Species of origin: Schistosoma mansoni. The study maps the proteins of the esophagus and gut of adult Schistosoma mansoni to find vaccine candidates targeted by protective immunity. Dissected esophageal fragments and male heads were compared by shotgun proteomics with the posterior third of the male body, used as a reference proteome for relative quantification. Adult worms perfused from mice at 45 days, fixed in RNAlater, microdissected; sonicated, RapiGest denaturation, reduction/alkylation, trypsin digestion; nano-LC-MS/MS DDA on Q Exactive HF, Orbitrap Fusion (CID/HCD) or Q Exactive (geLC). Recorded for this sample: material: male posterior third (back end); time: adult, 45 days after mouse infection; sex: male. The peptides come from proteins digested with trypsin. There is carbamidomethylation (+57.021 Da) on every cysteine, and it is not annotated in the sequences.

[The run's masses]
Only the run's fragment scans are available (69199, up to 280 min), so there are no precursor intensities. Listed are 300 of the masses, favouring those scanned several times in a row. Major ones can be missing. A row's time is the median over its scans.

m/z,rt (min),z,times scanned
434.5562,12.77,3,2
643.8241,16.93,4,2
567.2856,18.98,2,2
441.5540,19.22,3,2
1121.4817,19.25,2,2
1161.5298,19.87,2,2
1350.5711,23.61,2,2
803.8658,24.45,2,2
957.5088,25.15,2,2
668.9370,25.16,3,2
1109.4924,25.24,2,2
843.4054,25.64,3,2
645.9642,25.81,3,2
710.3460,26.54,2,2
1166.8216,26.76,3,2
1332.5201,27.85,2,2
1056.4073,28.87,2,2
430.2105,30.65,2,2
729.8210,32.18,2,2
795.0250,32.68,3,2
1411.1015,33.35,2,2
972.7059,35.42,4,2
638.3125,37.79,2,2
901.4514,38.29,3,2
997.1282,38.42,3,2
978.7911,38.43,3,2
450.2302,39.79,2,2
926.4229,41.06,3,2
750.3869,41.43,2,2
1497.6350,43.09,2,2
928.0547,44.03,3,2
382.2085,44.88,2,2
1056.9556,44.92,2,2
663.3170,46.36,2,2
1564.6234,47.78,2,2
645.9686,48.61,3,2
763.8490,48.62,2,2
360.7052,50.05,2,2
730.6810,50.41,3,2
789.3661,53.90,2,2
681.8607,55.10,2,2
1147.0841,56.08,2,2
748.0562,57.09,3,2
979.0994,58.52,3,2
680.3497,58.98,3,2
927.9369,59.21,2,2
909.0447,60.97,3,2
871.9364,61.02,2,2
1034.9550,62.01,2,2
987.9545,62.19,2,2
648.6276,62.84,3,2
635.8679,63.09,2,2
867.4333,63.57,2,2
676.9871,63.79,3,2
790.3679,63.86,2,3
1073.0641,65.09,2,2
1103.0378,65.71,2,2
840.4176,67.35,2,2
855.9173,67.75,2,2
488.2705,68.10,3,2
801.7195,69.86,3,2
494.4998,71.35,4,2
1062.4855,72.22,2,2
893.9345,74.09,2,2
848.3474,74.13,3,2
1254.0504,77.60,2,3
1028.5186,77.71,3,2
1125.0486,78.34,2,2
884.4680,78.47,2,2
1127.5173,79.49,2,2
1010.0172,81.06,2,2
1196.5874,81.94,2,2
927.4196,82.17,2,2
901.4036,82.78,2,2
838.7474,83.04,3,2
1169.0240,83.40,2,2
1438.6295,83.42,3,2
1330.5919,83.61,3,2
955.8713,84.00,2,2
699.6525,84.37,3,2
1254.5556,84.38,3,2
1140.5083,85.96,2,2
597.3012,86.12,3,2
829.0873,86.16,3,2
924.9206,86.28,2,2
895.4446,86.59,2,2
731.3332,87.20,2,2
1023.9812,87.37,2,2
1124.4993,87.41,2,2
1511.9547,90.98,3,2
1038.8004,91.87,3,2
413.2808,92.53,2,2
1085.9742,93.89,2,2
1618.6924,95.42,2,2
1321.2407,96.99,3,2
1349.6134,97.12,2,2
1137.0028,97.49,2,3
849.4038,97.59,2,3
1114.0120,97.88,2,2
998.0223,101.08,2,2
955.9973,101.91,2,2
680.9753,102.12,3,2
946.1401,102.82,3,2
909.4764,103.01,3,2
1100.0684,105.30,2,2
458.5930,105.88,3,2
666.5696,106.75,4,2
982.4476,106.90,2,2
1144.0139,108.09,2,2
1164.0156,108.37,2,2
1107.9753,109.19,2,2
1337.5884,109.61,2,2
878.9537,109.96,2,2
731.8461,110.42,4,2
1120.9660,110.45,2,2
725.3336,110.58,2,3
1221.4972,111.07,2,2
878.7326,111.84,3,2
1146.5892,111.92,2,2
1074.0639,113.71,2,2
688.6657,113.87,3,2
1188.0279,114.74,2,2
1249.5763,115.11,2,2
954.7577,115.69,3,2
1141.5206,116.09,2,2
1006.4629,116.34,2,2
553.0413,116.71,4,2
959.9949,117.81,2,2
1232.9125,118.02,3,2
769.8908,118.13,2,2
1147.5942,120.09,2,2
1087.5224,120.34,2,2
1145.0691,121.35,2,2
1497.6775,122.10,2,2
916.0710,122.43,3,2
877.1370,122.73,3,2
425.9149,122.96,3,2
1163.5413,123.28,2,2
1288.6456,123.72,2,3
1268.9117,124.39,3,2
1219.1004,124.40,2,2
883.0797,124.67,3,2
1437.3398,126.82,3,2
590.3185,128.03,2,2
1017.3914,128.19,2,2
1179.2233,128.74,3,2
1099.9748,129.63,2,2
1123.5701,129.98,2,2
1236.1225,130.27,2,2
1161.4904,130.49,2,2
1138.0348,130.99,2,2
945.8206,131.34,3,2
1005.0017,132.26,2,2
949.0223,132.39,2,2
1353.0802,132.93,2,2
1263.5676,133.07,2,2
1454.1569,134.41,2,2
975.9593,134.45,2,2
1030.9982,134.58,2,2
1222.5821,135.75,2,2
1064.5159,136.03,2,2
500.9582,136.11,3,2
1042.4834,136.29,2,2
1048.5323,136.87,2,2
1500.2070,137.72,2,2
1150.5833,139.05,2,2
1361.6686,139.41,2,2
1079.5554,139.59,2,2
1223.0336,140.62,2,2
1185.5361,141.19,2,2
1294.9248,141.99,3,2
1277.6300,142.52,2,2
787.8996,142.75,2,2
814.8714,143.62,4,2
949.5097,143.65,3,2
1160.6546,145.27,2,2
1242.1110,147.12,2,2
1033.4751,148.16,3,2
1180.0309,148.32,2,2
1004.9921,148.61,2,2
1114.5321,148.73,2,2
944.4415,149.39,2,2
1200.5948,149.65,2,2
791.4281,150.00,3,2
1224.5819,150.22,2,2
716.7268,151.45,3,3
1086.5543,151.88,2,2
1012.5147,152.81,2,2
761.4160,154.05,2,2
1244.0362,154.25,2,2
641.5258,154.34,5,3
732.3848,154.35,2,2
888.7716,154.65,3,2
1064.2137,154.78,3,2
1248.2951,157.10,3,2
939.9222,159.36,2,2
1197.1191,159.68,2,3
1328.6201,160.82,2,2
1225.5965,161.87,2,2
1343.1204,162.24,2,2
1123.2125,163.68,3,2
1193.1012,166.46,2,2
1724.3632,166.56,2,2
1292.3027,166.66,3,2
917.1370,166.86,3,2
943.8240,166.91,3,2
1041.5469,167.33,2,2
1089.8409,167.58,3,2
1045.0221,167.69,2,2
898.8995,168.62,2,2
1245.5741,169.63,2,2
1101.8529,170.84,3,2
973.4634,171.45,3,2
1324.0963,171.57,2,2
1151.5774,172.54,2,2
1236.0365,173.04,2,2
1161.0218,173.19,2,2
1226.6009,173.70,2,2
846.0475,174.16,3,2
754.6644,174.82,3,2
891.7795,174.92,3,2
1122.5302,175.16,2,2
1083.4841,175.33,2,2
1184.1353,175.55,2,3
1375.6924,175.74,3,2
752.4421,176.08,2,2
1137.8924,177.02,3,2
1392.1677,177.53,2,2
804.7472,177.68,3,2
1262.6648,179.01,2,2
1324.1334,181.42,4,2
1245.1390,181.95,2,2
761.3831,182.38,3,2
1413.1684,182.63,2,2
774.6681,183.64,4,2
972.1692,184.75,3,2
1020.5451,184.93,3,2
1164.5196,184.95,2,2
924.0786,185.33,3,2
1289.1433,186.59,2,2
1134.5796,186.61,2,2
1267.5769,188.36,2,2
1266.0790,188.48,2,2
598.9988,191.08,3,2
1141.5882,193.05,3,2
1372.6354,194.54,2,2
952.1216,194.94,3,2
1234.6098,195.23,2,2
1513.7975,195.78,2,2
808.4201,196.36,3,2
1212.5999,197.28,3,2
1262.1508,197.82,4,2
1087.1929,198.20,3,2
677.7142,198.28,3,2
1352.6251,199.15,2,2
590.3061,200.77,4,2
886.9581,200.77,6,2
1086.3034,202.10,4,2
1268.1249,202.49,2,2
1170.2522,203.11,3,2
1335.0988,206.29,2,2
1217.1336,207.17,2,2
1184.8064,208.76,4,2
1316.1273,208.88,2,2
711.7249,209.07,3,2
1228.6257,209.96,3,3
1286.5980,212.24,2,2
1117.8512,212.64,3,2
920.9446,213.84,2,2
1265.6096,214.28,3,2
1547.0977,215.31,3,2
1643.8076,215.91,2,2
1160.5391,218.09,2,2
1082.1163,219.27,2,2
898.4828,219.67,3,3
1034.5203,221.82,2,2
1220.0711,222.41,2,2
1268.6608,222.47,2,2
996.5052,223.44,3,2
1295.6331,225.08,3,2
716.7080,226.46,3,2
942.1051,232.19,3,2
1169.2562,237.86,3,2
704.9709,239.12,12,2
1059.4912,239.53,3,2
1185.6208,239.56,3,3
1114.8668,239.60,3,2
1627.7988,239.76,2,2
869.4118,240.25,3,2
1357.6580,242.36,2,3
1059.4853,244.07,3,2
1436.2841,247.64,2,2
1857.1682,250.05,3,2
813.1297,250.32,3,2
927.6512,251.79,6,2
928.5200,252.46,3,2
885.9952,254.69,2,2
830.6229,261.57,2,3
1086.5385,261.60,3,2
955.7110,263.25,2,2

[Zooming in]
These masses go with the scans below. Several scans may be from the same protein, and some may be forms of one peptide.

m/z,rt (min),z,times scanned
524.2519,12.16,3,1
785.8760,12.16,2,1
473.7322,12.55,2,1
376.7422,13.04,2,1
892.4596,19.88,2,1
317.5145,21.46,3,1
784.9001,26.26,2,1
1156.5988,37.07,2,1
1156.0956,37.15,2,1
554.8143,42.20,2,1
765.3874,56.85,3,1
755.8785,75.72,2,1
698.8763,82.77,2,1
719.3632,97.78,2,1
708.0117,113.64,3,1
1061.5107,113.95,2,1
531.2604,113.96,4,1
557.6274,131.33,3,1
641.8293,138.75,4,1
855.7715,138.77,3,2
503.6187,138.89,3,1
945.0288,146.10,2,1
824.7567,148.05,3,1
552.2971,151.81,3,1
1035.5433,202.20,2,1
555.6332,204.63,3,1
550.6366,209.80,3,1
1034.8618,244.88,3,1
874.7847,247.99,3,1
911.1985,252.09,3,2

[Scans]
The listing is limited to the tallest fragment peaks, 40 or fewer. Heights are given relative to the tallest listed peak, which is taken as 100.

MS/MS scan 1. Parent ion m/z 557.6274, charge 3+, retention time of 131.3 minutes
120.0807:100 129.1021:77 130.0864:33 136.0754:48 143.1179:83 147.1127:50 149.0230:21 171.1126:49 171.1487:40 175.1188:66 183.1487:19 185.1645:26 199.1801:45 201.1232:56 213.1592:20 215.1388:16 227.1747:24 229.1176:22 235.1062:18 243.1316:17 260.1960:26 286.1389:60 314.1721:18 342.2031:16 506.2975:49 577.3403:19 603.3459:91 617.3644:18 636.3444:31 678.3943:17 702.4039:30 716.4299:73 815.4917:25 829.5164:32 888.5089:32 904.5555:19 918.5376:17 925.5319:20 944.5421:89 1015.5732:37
What each peak is:
  147.1127 y1
  260.1960 y2
  617.3644 b5
  129.1021 y1-H2O
  130.0864 y1-NH3
  120.0807 immonium F
Sequence: IKDFLLM(+15.99)EEEFIK
Reliability: probable
Protein: 26S protease regulatory subunit, putative (A0A3Q0KT73)

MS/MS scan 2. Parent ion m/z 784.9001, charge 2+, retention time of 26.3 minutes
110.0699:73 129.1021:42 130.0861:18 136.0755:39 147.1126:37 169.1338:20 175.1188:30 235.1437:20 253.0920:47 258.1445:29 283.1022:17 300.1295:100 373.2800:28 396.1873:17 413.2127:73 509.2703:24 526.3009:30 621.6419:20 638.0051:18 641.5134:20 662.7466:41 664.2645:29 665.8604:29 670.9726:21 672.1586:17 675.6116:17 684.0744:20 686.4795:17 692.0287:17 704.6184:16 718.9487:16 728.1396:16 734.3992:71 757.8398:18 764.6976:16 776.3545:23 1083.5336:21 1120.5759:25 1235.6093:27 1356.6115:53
What each peak is:
  147.1126 y1
  1120.5759 y10
  1235.6093 y11
  129.1021 y1-H2O
  130.0861 y1-NH3
  258.1445 y2-H2O
  169.1338 a2
  110.0699 immonium H
Sequence: PVHDTSVTQTNIEK
Reliability: uncertain
Protein: Putative vesicle-associated membrane protein (Vamp) (G4VKP4), if the peptide is right

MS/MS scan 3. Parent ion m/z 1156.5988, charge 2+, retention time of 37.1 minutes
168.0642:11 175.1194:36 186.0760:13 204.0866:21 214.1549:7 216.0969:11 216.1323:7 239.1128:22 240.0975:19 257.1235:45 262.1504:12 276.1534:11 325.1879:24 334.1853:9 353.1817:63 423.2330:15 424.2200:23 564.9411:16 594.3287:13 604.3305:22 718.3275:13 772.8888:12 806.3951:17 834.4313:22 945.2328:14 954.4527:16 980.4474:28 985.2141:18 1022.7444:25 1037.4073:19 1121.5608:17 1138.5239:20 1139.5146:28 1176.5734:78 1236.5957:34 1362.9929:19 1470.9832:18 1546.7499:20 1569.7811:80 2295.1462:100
What each peak is:
  276.1534 y2
  604.3305 y5
  834.4313 y7
  1121.5608 y10
  1236.5957 y11
  1569.7811 y14
  257.1235 b2
  239.1128 b2-H2O
  240.0975 b2-NH3
  353.1817 b3-NH3
  423.2330 b4-H2O
  424.2200 b4-NH3
  334.1853 internal PVH
Sequence: QQIASSKPVHDTSVTQ(+0.98)TNIEK
Reliability: probable
Protein: Putative vesicle-associated membrane protein (Vamp) (G4VKP4)

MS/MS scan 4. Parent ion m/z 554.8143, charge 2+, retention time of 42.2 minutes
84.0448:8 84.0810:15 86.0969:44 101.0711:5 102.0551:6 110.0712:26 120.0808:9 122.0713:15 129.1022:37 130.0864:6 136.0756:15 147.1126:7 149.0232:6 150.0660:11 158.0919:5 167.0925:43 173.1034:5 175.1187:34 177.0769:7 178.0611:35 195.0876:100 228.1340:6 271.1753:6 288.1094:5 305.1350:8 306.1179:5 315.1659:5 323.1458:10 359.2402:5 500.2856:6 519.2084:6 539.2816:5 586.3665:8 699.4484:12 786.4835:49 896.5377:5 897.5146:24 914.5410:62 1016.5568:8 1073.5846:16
What each peak is:
  175.1187 y1
  359.2402 y3
  586.3665 y5
  699.4484 y6
  786.4835 y7
  914.5410 y8
  195.0876 b2
  323.1458 b3
  158.0919 y1-NH3
  271.1753 y2-NH3
  896.5377 y8-H2O
  897.5146 y8-NH3
  177.0769 b2-H2O
  305.1350 b3-H2O
  306.1179 b3-NH3
  167.0925 a2
  228.1340 internal LN
  315.1659 internal SLN
  84.0448 immonium Q-NH3
  86.0969 immonium L/I
  101.0711 immonium Q
  110.0712 immonium H
Sequence: GHQSLNLALR
Reliability: secure
Protein: Isocitrate dehydrogenase [NAD] subunit, mitochondrial (A0A3Q0KUU4)

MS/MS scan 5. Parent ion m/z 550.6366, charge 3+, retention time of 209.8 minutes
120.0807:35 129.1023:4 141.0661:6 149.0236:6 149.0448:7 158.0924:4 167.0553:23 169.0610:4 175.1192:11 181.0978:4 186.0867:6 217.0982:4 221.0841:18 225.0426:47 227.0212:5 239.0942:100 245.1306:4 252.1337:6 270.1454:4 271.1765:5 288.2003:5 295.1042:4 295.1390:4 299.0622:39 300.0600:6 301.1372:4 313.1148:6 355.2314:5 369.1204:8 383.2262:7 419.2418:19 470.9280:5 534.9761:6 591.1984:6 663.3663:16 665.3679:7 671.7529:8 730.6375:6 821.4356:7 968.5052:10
What each peak is:
  175.1192 y1
  288.2003 y2
  419.2418 y3
  663.3663 y5
  821.4356 y7
  968.5052 y8
  186.0867 b2
  271.1765 y2-NH3
  169.0610 b2-NH3
  158.0924 a2
  252.1337 internal PTA-H2O
  270.1454 internal PTA
  383.2262 internal PTAL
  120.0807 immonium F
Sequence: ANPTALLFSAIMMLR at M+1
Reliability: secure
Protein: Isocitrate dehydrogenase [NAD] subunit, mitochondrial (A0A3Q0KUU4)

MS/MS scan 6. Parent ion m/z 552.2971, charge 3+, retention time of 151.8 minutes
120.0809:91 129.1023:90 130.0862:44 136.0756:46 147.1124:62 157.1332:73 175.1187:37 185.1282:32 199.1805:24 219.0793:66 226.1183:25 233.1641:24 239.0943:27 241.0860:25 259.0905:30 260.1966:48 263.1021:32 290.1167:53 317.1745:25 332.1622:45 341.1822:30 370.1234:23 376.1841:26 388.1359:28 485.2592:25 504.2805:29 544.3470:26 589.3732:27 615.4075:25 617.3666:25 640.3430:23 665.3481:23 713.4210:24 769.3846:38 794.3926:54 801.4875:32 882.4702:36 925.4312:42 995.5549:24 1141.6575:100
Against scan 1, the neutral mass is about 15.99 Da lighter. The peaks in common include scan 1's b5, y1 and y2.
What each peak is:
  147.1124 y1
  260.1966 y2
  665.3481 y5
  794.3926 y6
  925.4312 y7
  504.2805 b4
  617.3666 b5
  129.1023 y1-H2O
  130.0862 y1-NH3
  713.4210 b6-NH3
  589.3732 a5
  370.1234 internal EEE-H2O
  376.1841 internal DFL
  388.1359 internal EEE
  120.0809 immonium F
Sequence: IKDFLLMEEEFIK
Reliability: secure
Protein: 26S protease regulatory subunit, putative (A0A3Q0KT73)
Likely also present: LAM(+15.99)AIPDKWIELLK [z=3] - b2 185.1282, b3 332.1622, y5 615.4075, y6 801.4875, y9 1141.6575

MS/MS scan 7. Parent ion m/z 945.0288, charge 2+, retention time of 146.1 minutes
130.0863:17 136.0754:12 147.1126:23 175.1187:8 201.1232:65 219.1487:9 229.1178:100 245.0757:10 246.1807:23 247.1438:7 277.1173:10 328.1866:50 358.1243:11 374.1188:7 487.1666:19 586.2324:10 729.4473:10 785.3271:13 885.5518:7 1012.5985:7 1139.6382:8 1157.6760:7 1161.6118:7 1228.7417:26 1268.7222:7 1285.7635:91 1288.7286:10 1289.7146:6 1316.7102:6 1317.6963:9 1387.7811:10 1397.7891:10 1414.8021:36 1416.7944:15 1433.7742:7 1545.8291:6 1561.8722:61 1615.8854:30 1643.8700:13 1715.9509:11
What each peak is:
  147.1126 y1
  246.1807 y2
  729.4473 y7
  885.5518 y8
  1228.7417 y11
  1285.7635 y12
  1414.8021 y13
  1561.8722 y14
  229.1178 b2
  328.1866 b3
  1643.8700 b15
  130.0863 y1-NH3
  1397.7891 y13-NH3
  201.1232 a2
  1615.8854 a15
  219.1487 internal VF-CO
  247.1438 internal VF
  277.1173 internal FE
Sequence: DLVFEGPFVRPVTSVVK
Reliability: secure
Protein: Putative vesicle-associated membrane protein (Vamp) (G4VKP4)

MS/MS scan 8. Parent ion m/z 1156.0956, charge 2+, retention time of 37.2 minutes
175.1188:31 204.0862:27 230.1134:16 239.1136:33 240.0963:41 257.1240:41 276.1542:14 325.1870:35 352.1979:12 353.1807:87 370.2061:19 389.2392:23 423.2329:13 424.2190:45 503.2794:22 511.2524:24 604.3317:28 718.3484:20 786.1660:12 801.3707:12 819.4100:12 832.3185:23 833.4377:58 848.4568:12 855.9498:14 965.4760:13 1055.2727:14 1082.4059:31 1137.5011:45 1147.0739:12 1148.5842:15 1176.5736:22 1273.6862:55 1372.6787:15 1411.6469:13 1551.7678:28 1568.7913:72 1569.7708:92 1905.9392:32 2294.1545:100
Against scan 3, this peptide measures about 1.01 Da lighter. The peaks in common include that scan's b2, y2 and y5. Shifted by that mass: that scan's y7 to 833.4377, y14 to 1568.7913.
What each peak is:
  276.1542 y2
  389.2392 y3
  503.2794 y4
  604.3317 y5
  833.4377 y7
  1372.6787 y12
  1568.7913 y14
  257.1240 b2
  370.2061 b3
  1551.7678 y14-NH3
  239.1136 b2-H2O
  240.0963 b2-NH3
  352.1979 b3-H2O
  353.1807 b3-NH3
  423.2329 b4-H2O
  424.2190 b4-NH3
  511.2524 b5-NH3
  1905.9392 b18-NH3
  1147.0739 precursor-H2O^2
  230.1134 internal TQ
Sequence: QQIASSKPVHDTSVTQTNIEK
Reliability: probable
Protein: Putative vesicle-associated membrane protein (Vamp) (G4VKP4)

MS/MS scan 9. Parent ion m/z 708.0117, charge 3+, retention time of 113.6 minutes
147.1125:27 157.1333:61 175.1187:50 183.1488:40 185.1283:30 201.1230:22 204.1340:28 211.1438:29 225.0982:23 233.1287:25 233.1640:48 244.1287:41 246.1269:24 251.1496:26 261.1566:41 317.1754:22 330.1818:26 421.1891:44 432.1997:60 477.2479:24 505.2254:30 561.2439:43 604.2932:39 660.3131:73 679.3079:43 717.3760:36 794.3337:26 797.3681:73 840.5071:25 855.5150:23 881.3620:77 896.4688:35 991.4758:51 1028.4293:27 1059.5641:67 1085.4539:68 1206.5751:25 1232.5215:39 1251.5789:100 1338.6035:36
What each peak is:
  175.1187 y1
  432.1997 y3
  561.2439 y4
  660.3131 y5
  797.3681 y6
  1251.5789 y10
  1338.6035 y11
  261.1566 b2
  421.1891 b3
  233.1640 a2
Sequence: LFCILHSPDELHVEPCR
Reliability: secure
Protein: Putative vesicle-associated membrane protein (Vamp) (G4VKP4)

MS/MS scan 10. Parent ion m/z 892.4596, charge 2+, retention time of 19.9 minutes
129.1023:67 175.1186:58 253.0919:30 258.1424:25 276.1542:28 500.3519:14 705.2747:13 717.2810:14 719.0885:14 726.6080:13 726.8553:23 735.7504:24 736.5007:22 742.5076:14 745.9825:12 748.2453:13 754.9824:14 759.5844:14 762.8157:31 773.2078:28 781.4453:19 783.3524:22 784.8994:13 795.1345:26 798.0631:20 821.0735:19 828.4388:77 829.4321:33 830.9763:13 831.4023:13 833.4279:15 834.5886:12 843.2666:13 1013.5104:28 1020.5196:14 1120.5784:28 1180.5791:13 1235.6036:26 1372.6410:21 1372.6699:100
Compared with scan 8, the neutral mass is about 527.27 Da lighter. Recurring here: scan 8's y2, y7 and y12.
What each peak is:
  276.1542 y2
  833.4279 y7
  1120.5784 y10
  1235.6036 y11
  1372.6699 y12
  784.8994 y14^2
  1180.5791 b11
  129.1023 y1-H2O
  258.1424 y2-H2O
Sequence: SKPVHDTSVTQTNIEK
Reliability: probable
Protein: Putative vesicle-associated membrane protein (Vamp) (G4VKP4)

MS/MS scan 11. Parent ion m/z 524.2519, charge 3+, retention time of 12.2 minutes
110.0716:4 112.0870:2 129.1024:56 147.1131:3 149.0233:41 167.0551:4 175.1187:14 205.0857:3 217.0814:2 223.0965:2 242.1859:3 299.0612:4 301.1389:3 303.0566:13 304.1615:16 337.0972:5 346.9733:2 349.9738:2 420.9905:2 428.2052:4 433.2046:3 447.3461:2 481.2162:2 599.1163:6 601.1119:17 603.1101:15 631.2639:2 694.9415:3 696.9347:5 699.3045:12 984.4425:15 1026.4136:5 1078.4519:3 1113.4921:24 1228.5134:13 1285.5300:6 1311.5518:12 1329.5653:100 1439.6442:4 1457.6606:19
What each peak is:
  175.1187 y1
  304.1615 y2
  433.2046 y3
  699.3045 y5
  428.2052 y6^2
  984.4425 y7
  1113.4921 y8
  1228.5134 y9
  1329.5653 y10
  1457.6606 y11
  242.1859 b2
  1311.5518 y10-H2O
  1439.6442 y11-H2O
  217.0814 internal TD
  110.0716 immonium H
  112.0870 immonium R-NH3
Sequence: LKTDEERHEEER
Reliability: secure
Protein: 26S protease regulatory subunit, putative (A0A3Q0KT73)

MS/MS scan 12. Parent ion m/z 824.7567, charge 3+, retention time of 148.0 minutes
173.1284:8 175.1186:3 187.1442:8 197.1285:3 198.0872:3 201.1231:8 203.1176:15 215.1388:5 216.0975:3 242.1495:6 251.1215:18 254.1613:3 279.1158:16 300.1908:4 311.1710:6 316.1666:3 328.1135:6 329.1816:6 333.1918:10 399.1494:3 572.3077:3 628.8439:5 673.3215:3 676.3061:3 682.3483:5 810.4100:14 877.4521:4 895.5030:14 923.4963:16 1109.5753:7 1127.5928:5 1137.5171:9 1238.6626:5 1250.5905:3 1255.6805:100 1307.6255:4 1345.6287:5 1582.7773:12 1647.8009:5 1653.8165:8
What each peak is:
  333.1918 y2
  1255.6805 y10
  1582.7773 y13
  1653.8165 y14
  279.1158 b2
  316.1666 y2-NH3
  1238.6626 y10-NH3
  251.1215 a2
  173.1284 internal SI-CO
  198.0872 internal QS-H2O
  201.1231 internal SI
  216.0975 internal QS
  242.1495 internal IQ
  254.1613 internal PR
  300.1908 internal SIV
  311.1710 internal IQS-H2O
  328.1135 internal PDD
  329.1816 internal IQS
  399.1494 internal APDD
  682.3483 internal PRPTTE
Sequence: FMIQSIVAPDDPRPTTEQLWK
Reliability: probable
Protein: Putative vesicle-associated membrane protein (Vamp) (G4VKP4)

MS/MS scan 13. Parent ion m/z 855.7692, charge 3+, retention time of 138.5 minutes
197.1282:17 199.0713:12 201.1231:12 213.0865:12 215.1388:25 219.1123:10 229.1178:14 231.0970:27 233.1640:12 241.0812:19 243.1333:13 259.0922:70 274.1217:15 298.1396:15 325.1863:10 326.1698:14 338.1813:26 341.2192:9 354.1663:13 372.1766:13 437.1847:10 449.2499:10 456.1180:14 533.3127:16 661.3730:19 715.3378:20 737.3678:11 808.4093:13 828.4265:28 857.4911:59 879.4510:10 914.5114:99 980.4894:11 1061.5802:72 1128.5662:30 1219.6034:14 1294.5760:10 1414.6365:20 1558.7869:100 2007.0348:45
What each peak is:
  341.2192 y3
  1219.6034 y10
  1558.7869 y13
  2007.0348 y17
  199.0713 b2-H2O
  298.1396 b3-H2O
  449.2499 internal PLTH
Sequence: ESVELPLTHPELYEEMGIRPPK at M+1
Reliability: uncertain
Protein: 26S protease regulatory subunit, putative (A0A3Q0KT73), if the peptide is right

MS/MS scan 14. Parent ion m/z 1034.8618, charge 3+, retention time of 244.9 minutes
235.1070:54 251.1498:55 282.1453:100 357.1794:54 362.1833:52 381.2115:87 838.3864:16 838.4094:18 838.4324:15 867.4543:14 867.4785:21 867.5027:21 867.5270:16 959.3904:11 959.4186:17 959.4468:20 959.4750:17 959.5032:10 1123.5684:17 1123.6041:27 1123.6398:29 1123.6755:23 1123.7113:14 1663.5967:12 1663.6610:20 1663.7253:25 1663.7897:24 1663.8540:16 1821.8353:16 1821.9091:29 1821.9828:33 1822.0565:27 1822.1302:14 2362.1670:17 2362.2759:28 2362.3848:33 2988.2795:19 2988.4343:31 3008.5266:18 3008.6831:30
What each peak is: nothing assigned
Sequence: unidentified

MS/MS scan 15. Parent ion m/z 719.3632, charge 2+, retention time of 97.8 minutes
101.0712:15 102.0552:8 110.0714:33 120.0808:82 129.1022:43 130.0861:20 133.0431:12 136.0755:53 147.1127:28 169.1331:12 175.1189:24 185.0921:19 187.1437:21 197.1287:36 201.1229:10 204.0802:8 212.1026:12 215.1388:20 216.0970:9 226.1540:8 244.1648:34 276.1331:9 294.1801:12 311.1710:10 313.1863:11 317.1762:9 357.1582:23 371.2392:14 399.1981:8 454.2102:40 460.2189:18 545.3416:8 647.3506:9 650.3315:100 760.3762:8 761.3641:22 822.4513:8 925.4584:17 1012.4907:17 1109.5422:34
What each peak is:
  147.1127 y1
  294.1801 y2
  454.2102 y3
  650.3315 y5
  925.4584 y7
  1012.4907 y8
  1109.5422 y9
  215.1388 b2
  129.1022 y1-H2O
  130.0861 y1-NH3
  761.3641 y6-NH3
  197.1287 b2-H2O
  311.1710 b3-H2O
  187.1437 a2
  185.0921 internal PS
  212.1026 internal NP
  216.0970 internal TN
  276.1331 internal FQ
  357.1582 internal PVC
  460.2189 internal PSFQ
  101.0712 immonium Q
  120.0808 immonium F
  133.0431 immonium C(cam)
Sequence: LTNPSFQPVCFK
Reliability: secure
Protein: Putative vesicle-associated membrane protein (Vamp) (G4VKP4)

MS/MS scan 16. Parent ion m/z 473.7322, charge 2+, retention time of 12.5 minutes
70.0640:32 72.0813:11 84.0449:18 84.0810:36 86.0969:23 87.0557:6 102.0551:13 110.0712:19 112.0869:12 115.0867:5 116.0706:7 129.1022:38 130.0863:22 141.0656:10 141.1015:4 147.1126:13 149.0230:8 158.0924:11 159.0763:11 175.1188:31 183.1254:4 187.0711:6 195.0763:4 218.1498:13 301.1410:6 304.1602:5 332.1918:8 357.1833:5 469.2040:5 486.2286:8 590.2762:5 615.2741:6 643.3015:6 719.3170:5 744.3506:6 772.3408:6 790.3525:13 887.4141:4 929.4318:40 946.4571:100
What each peak is:
  175.1188 y1
  772.3408 b7
  158.0924 y1-NH3
  357.1833 y3-NH3
  486.2286 y4-NH3
  615.2741 y5-NH3
  744.3506 a7
  946.4571 precursor
  84.0449 immonium E-H2O
  84.0810 immonium K-NH3
  102.0551 immonium E
  112.0869 immonium R-NH3
Sequence: KDAEEQAR
Reliability: outside chance
Could also be: READEQAK [outside chance]
Another sequence also explains some of the peaks.
Protein: ANK_REP_REGION domain-containing protein (A0A3Q0KGA3), if the peptide is right

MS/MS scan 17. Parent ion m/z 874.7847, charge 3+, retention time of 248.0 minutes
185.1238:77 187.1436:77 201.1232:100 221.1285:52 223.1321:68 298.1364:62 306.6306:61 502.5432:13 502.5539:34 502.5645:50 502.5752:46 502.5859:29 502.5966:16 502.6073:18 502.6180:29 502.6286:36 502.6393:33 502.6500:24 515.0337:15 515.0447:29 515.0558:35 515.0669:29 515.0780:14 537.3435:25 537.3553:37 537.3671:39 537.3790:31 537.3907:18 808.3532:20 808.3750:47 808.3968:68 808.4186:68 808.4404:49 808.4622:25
What each peak is:
  187.1436 y3^2
  808.4622 y7
  201.1232 b2
Sequence: ISTVVHQKDM(+15.99)NRFNQAYSNLLK
Reliability: uncertain
Protein: Signal recognition particle 14 kDa protein (A0A5K4F065), if the peptide is right

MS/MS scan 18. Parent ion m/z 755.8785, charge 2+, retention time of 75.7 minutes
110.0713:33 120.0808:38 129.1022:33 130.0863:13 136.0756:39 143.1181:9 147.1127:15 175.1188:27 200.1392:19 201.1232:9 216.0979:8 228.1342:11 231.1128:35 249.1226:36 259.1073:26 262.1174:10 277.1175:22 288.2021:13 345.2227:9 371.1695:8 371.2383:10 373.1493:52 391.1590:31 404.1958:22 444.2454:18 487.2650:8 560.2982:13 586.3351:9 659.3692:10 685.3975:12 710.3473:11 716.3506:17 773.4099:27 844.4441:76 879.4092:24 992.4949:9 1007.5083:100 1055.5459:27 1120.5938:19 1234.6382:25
What each peak is:
  147.1127 y1
  404.1958 y3
  560.2982 y4
  659.3692 y5
  773.4099 y6
  844.4441 y7
  1007.5083 y8
  1120.5938 y9
  1234.6382 y10
  277.1175 b2
  391.1590 b3
  129.1022 y1-H2O
  130.0863 y1-NH3
  259.1073 b2-H2O
  373.1493 b3-H2O
  249.1226 a2
  200.1392 internal NL-CO
  228.1342 internal NL
  262.1174 internal FN
  120.0808 immonium F
  136.0756 immonium Y
Sequence: EFNLYANVRPCK
Reliability: secure
Protein: Isocitrate dehydrogenase [NAD] subunit, mitochondrial (A0A3Q0KUU4)

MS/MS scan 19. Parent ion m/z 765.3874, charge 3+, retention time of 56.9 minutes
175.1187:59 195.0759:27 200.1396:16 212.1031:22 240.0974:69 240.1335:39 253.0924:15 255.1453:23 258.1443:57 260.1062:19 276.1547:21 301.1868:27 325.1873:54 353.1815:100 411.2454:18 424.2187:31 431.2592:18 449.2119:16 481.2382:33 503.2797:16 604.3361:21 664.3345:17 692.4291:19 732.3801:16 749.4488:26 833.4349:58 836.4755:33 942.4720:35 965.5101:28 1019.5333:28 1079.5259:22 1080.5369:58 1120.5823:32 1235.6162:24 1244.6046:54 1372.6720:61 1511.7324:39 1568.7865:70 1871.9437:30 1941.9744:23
Compared with scan 8, this peptide measures about 17.04 Da lighter. Recurring here: that scan's y2, y4, y7, y12 and y14.
What each peak is:
  276.1547 y2
  503.2797 y4
  732.3801 y6
  833.4349 y7
  1019.5333 y9
  1120.5823 y10
  1235.6162 y11
  1372.6720 y12
  1568.7865 y14
  1941.9744 y18
  240.0974 b2
  353.1815 b3
  424.2187 b4
  258.1443 y2-H2O
  212.1031 a2
  325.1873 a3
  253.0924 internal HD
  449.2119 internal PVHD
Sequence: (-17.03)-QQIASSKPVHDTSVTQTNIEK
Reliability: probable
Protein: Putative vesicle-associated membrane protein (Vamp) (G4VKP4)

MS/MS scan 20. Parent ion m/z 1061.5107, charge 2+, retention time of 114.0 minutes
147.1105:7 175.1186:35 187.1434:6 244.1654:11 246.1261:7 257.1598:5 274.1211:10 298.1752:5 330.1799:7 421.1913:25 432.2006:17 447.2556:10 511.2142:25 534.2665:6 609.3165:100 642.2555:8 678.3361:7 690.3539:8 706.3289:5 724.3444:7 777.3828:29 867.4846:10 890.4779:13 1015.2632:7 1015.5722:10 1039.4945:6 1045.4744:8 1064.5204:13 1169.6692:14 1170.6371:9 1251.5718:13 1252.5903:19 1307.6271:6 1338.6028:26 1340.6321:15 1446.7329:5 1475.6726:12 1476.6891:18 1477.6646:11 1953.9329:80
The same neutral mass as scan 9, in a different charge state and at about the same time. The peaks in common include scan 9's b3, y1, y3, y10 and y11.
What each peak is:
  175.1186 y1
  432.2006 y3
  1039.4945 y8
  1251.5718 y10
  1338.6028 y11
  1475.6726 y12
  421.1913 b3
  534.2665 b4
  1307.6271 b11-H2O
Sequence: LFCILHSPDELHVEPCR
Reliability: secure
Protein: Putative vesicle-associated membrane protein (Vamp) (G4VKP4)

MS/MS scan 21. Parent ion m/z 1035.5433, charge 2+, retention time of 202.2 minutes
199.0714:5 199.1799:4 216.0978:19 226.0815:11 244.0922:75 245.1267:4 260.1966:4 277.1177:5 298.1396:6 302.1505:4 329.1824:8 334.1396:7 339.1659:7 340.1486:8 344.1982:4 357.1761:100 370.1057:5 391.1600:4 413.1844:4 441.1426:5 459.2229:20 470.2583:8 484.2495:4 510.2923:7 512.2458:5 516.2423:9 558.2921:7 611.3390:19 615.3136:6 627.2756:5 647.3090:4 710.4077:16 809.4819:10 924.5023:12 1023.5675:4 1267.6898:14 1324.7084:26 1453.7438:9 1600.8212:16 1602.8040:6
What each peak is:
  260.1966 y2
  510.2923 y4
  611.3390 y5
  710.4077 y6
  809.4819 y7
  924.5023 y8
  1023.5675 y9
  1267.6898 y11
  1324.7084 y12
  1453.7438 y13
  1600.8212 y14
  244.0922 b2
  357.1761 b3
  470.2583 b4
  226.0815 b2-H2O
  339.1659 b3-H2O
  340.1486 b3-NH3
  216.0978 a2
  329.1824 a3
  245.1267 internal PF
  277.1177 internal FE
  302.1505 internal GPF
  334.1396 internal FEG
  344.1982 internal PFV
  459.2229 internal PFVD
  558.2921 internal PFVDV
Sequence: NELIFEGPFVDVVTSYIK
Reliability: secure
Protein: Putative vesicle-associated membrane protein (Vamp) (G4VKP4)

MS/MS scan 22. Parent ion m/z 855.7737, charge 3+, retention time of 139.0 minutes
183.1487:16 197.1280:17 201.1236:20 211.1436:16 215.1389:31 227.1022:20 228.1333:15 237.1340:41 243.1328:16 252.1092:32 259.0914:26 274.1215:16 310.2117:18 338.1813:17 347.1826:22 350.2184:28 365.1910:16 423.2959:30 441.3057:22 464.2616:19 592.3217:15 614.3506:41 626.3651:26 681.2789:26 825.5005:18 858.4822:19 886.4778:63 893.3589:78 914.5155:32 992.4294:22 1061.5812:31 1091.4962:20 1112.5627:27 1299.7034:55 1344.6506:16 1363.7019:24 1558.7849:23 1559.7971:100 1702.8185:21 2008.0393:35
What each peak is: nothing assigned
Sequence: not identified

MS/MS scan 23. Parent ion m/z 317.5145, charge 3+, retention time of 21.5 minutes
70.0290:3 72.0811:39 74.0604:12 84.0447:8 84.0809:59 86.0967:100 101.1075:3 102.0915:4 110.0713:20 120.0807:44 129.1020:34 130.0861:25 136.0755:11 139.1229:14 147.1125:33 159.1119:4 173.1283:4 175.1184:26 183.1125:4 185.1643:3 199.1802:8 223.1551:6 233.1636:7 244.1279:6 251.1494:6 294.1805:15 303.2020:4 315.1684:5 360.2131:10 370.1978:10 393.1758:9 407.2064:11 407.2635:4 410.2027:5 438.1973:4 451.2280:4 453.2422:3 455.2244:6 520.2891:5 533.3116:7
What each peak is:
  147.1125 y1
  74.0604 y1^2
  294.1805 y2
  407.2635 y3
  244.1279 b2
  129.1020 y1-H2O
  130.0861 y1-NH3
  455.2244 b4-H2O
  101.1075 a1
  84.0447 immonium Q-NH3
  84.0809 immonium K-NH3
  86.0967 immonium L/I
  120.0807 immonium F
Sequence: KDQTALFK
Reliability: secure
Protein: Putative vesicle-associated membrane protein (Vamp) (G4VKP4)

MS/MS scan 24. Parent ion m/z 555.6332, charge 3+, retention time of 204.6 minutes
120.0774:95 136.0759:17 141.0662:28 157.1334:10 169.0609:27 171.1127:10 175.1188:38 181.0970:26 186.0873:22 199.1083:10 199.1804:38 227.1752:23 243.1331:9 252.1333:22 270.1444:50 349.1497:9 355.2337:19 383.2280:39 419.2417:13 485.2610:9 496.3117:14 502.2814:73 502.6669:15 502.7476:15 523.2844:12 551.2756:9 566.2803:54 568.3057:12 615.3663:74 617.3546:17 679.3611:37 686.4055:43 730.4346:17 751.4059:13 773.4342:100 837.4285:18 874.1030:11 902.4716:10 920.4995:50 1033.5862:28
What each peak is:
  175.1188 y1
  419.2417 y3
  566.2803 y4
  679.3611 y5
  837.4285 y7
  186.0873 b2
  568.3057 b6
  502.2814 y4-CH4SO
  615.3663 y5-CH4SO
  773.4342 y7-CH4SO
  920.4995 y8-CH4SO
  1033.5862 y9-CH4SO
  169.0609 b2-NH3
  551.2756 b6-NH3
  252.1333 internal PTA-H2O
  270.1444 internal PTA
  383.2280 internal PTAL
  496.3117 internal PTALL
Sequence: ANPTALLFSAIM(+15.99)MLR
Reliability: probable
Protein: Isocitrate dehydrogenase [NAD] subunit, mitochondrial (A0A3Q0KUU4)

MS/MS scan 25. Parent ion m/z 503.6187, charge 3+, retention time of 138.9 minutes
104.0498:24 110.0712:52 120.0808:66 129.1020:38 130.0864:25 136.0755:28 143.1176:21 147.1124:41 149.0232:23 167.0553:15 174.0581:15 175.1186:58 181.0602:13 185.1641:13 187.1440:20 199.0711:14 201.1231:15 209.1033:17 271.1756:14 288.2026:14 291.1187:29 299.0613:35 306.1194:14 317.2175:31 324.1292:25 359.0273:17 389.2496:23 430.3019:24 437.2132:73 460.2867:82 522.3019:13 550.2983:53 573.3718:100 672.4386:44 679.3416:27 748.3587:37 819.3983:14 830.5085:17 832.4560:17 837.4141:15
What each peak is:
  175.1186 y1
  288.2026 y2
  389.2496 y3
  460.2867 y4
  573.3718 y5
  672.4386 y6
  830.5085 y8
  209.1033 b2
  324.1292 b3
  437.2132 b4
  550.2983 b5
  679.3416 b6
  837.4141 b8
  271.1756 y2-NH3
  306.1194 b3-H2O
  748.3587 b7-H2O
  819.3983 b8-H2O
  522.3019 a5
  110.0712 immonium H
Sequence: HADLIESAVLATIR
Reliability: secure
Protein: Isocitrate dehydrogenase [NAD] subunit, mitochondrial (A0A3Q0KUU4)

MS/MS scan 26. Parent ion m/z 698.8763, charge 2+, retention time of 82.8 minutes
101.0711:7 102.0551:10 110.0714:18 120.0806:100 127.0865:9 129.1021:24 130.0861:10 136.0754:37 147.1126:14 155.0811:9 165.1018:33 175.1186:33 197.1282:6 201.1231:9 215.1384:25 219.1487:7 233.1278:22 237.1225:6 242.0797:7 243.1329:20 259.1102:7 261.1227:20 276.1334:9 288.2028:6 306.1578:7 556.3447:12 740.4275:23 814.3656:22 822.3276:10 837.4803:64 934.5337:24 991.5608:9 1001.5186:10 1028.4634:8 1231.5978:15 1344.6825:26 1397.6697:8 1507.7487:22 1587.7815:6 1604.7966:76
What each peak is: nothing assigned
Sequence: unassigned

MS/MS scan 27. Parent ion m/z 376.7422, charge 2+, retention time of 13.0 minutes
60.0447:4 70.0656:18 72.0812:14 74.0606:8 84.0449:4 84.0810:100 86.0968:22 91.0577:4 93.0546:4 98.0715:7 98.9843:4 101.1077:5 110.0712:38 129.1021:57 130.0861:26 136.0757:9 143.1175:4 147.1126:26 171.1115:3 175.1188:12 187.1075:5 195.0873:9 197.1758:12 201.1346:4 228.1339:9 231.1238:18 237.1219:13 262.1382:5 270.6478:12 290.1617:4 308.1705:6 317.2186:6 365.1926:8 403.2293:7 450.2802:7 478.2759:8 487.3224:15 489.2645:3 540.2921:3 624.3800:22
What each peak is:
  147.1126 y1
  317.2186 y3
  487.3224 y5
  624.3800 y6
  129.1021 y1-H2O
  130.0861 y1-NH3
  101.1077 a1
  228.1339 internal GIG
  308.1705 internal HGI
  365.1926 internal HGIG
  84.0810 immonium K-NH3
  86.0968 immonium L/I
  110.0712 immonium H
Sequence: KHGIGLK
Reliability: secure
Protein: Isocitrate dehydrogenase [NAD] subunit, mitochondrial (A0A3Q0KUU4)

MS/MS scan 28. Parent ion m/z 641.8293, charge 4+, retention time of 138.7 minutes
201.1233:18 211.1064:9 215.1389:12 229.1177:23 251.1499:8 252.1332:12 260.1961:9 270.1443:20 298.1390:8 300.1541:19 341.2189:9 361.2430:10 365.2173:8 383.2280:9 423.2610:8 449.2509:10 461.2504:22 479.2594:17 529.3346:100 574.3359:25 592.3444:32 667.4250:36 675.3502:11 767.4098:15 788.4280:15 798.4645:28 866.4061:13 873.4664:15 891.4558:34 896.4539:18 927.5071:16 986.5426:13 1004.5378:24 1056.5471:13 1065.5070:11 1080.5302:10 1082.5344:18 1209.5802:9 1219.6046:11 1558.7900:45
What each peak is:
  341.2189 y3
  667.4250 y6
  798.4645 y7
  927.5071 y8
  1056.5471 y9
  1219.6046 y10
  1558.7900 y13
  298.1390 b3-H2O
  449.2509 internal PLTH
Sequence: ESVELPLTHPELYEEMGIRPPK
Reliability: probable
Protein: 26S protease regulatory subunit, putative (A0A3Q0KT73)

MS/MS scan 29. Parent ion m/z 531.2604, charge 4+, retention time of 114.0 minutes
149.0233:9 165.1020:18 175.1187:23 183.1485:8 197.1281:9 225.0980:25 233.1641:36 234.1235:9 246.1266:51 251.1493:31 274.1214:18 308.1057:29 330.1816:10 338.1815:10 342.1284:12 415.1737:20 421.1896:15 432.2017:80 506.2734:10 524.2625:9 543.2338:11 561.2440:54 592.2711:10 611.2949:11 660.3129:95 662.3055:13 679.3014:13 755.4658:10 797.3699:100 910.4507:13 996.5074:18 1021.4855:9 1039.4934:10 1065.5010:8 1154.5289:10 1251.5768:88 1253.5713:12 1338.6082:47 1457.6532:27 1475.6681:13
Same neutral mass as scan 9, at another charge and at about the same time. The peaks in common include that scan's b3, y1, y3, y4, y5, y6, y10 and y11.
What each peak is:
  175.1187 y1
  432.2017 y3
  561.2440 y4
  660.3129 y5
  797.3699 y6
  910.4507 y7
  1039.4934 y8
  1154.5289 y9
  1251.5768 y10
  1338.6082 y11
  1475.6681 y12
  421.1896 b3
  415.1737 y3-NH3
  543.2338 y4-H2O
  1021.4855 y8-H2O
  1457.6532 y12-H2O
  233.1641 a2
  225.0980 internal HS
  246.1266 internal CI-CO
  251.1493 internal LH
  274.1214 internal CI
  308.1057 internal FC
  338.1815 internal LHS
  342.1284 internal PDE
  524.2625 internal CILH
  592.2711 internal PDELH
Sequence: LFCILHSPDELHVEPCR
Reliability: secure
Protein: Putative vesicle-associated membrane protein (Vamp) (G4VKP4)

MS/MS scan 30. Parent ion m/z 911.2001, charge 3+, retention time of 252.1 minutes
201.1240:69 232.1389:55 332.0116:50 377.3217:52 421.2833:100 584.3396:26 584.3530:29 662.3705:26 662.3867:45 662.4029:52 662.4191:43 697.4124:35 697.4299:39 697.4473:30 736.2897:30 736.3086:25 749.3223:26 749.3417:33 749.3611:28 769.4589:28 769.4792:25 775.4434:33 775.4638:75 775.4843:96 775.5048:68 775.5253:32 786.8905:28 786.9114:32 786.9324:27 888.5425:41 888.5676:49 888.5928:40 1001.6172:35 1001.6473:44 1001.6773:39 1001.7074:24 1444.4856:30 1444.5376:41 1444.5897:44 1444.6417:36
What each peak is:
  232.1389 y2
  662.4029 y6
  775.4843 y7
  888.5676 y8
  1001.6473 y9
  749.3417 b7
Sequence: ADTFSNIPPILYLITALIIGLFLGR
Reliability: probable
Protein: Putative vesicle-associated membrane protein (Vamp) (G4VKP4)

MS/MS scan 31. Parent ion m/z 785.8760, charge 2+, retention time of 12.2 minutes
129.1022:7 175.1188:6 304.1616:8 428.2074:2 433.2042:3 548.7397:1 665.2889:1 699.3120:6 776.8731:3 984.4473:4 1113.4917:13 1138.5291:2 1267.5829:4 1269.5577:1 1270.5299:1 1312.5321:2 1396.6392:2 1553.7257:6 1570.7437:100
The same neutral mass as scan 11, at another charge and at about the same time. Shared peaks include that scan's y1, y2, y3, y5, y6^2, y7 and y8.
What each peak is:
  175.1188 y1
  304.1616 y2
  433.2042 y3
  699.3120 y5
  428.2074 y6^2
  984.4473 y7
  1113.4917 y8
  665.2889 y10^2
  1267.5829 b10
  1396.6392 b11
  548.7397 y8-NH3^2
  1312.5321 y10-NH3
  776.8731 precursor-H2O^2
  1570.7437 precursor
Sequence: LKTDEERHEEER
Reliability: secure
Protein: 26S protease regulatory subunit, putative (A0A3Q0KT73)

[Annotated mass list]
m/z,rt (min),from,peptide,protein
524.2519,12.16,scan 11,LKTDEERHEEER,"26S protease regulatory subunit, putative (A0A3Q0KT73)"
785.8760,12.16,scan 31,LKTDEERHEEER,"26S protease regulatory subunit, putative (A0A3Q0KT73)"
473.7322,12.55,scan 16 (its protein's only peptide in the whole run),KDAEEQAR (only a guess),"ANK_REP_REGION domain-containing protein (A0A3Q0KGA3), if the peptide is right (rests on one peptide)"
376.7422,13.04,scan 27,KHGIGLK,"Isocitrate dehydrogenase [NAD] subunit, mitochondrial (A0A3Q0KUU4)"
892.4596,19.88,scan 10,SKPVHDTSVTQTNIEK,Putative vesicle-associated membrane protein (Vamp) (G4VKP4)
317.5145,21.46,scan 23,KDQTALFK,Putative vesicle-associated membrane protein (Vamp) (G4VKP4)
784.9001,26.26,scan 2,PVHDTSVTQTNIEK (uncertain),"Putative vesicle-associated membrane protein (Vamp) (G4VKP4), if the peptide is right"
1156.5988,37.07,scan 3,QQIASSKPVHDTSVTQ(+0.98)TNIEK,Putative vesicle-associated membrane protein (Vamp) (G4VKP4)
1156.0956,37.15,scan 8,QQIASSKPVHDTSVTQTNIEK,Putative vesicle-associated membrane protein (Vamp) (G4VKP4)
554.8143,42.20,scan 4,GHQSLNLALR,"Isocitrate dehydrogenase [NAD] subunit, mitochondrial (A0A3Q0KUU4)"
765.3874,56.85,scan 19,(-17.03)-QQIASSKPVHDTSVTQTNIEK,Putative vesicle-associated membrane protein (Vamp) (G4VKP4)
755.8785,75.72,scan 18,EFNLYANVRPCK,"Isocitrate dehydrogenase [NAD] subunit, mitochondrial (A0A3Q0KUU4)"
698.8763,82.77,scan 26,no label,-
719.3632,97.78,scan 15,LTNPSFQPVCFK,Putative vesicle-associated membrane protein (Vamp) (G4VKP4)
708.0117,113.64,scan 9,LFCILHSPDELHVEPCR,Putative vesicle-associated membrane protein (Vamp) (G4VKP4)
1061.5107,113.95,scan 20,LFCILHSPDELHVEPCR,Putative vesicle-associated membrane protein (Vamp) (G4VKP4)
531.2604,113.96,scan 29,LFCILHSPDELHVEPCR,Putative vesicle-associated membrane protein (Vamp) (G4VKP4)
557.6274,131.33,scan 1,IKDFLLM(+15.99)EEEFIK,"26S protease regulatory subunit, putative (A0A3Q0KT73)"
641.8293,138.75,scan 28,ESVELPLTHPELYEEMGIRPPK,"26S protease regulatory subunit, putative (A0A3Q0KT73)"
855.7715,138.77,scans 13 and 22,ESVELPLTHPELYEEMGIRPPK at M+1 (uncertain),"26S protease regulatory subunit, putative (A0A3Q0KT73), if the peptide is right"
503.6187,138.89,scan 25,HADLIESAVLATIR,"Isocitrate dehydrogenase [NAD] subunit, mitochondrial (A0A3Q0KUU4)"
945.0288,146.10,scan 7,DLVFEGPFVRPVTSVVK,Putative vesicle-associated membrane protein (Vamp) (G4VKP4)
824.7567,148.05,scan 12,FMIQSIVAPDDPRPTTEQLWK,Putative vesicle-associated membrane protein (Vamp) (G4VKP4)
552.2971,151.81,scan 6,IKDFLLMEEEFIK,"26S protease regulatory subunit, putative (A0A3Q0KT73)"
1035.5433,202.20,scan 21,NELIFEGPFVDVVTSYIK,Putative vesicle-associated membrane protein (Vamp) (G4VKP4)
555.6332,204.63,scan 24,ANPTALLFSAIM(+15.99)MLR,"Isocitrate dehydrogenase [NAD] subunit, mitochondrial (A0A3Q0KUU4)"
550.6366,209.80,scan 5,ANPTALLFSAIMMLR at M+1,"Isocitrate dehydrogenase [NAD] subunit, mitochondrial (A0A3Q0KUU4)"
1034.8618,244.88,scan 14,no label,-
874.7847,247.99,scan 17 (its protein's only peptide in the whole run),ISTVVHQKDM(+15.99)NRFNQAYSNLLK (uncertain),"Signal recognition particle 14 kDa protein (A0A5K4F065), if the peptide is right (rests on one peptide)"
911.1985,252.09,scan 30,ADTFSNIPPILYLITALIIGLFLGR,Putative vesicle-associated membrane protein (Vamp) (G4VKP4)

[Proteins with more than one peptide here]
- Scans 1, 6, 11, 28 and 31: 3 peptides of 26S protease regulatory subunit, putative (A0A3Q0KT73). These scans cover residues 64-76, 81-92 and 195-216 of its 436 residues. Scan 13 may belong here too.
- Scans 3, 7, 8, 9, 10, 12, 15, 19, 20, 21, 23, 29 and 30: 9 peptides of Putative vesicle-associated membrane protein (Vamp) (G4VKP4). These scans cover residues 15-32, 89-109, 121-166, 226-233, 260-280 and 336-360 of its 363 residues. Scan 2 may belong here too.
- Scans 4, 5, 18, 24, 25 and 27: 5 peptides of Isocitrate dehydrogenase [NAD] subunit, mitochondrial (A0A3Q0KUU4). These scans cover residues 82-88, 98-107, 109-120, 293-307 and 314-327 of its 360 residues.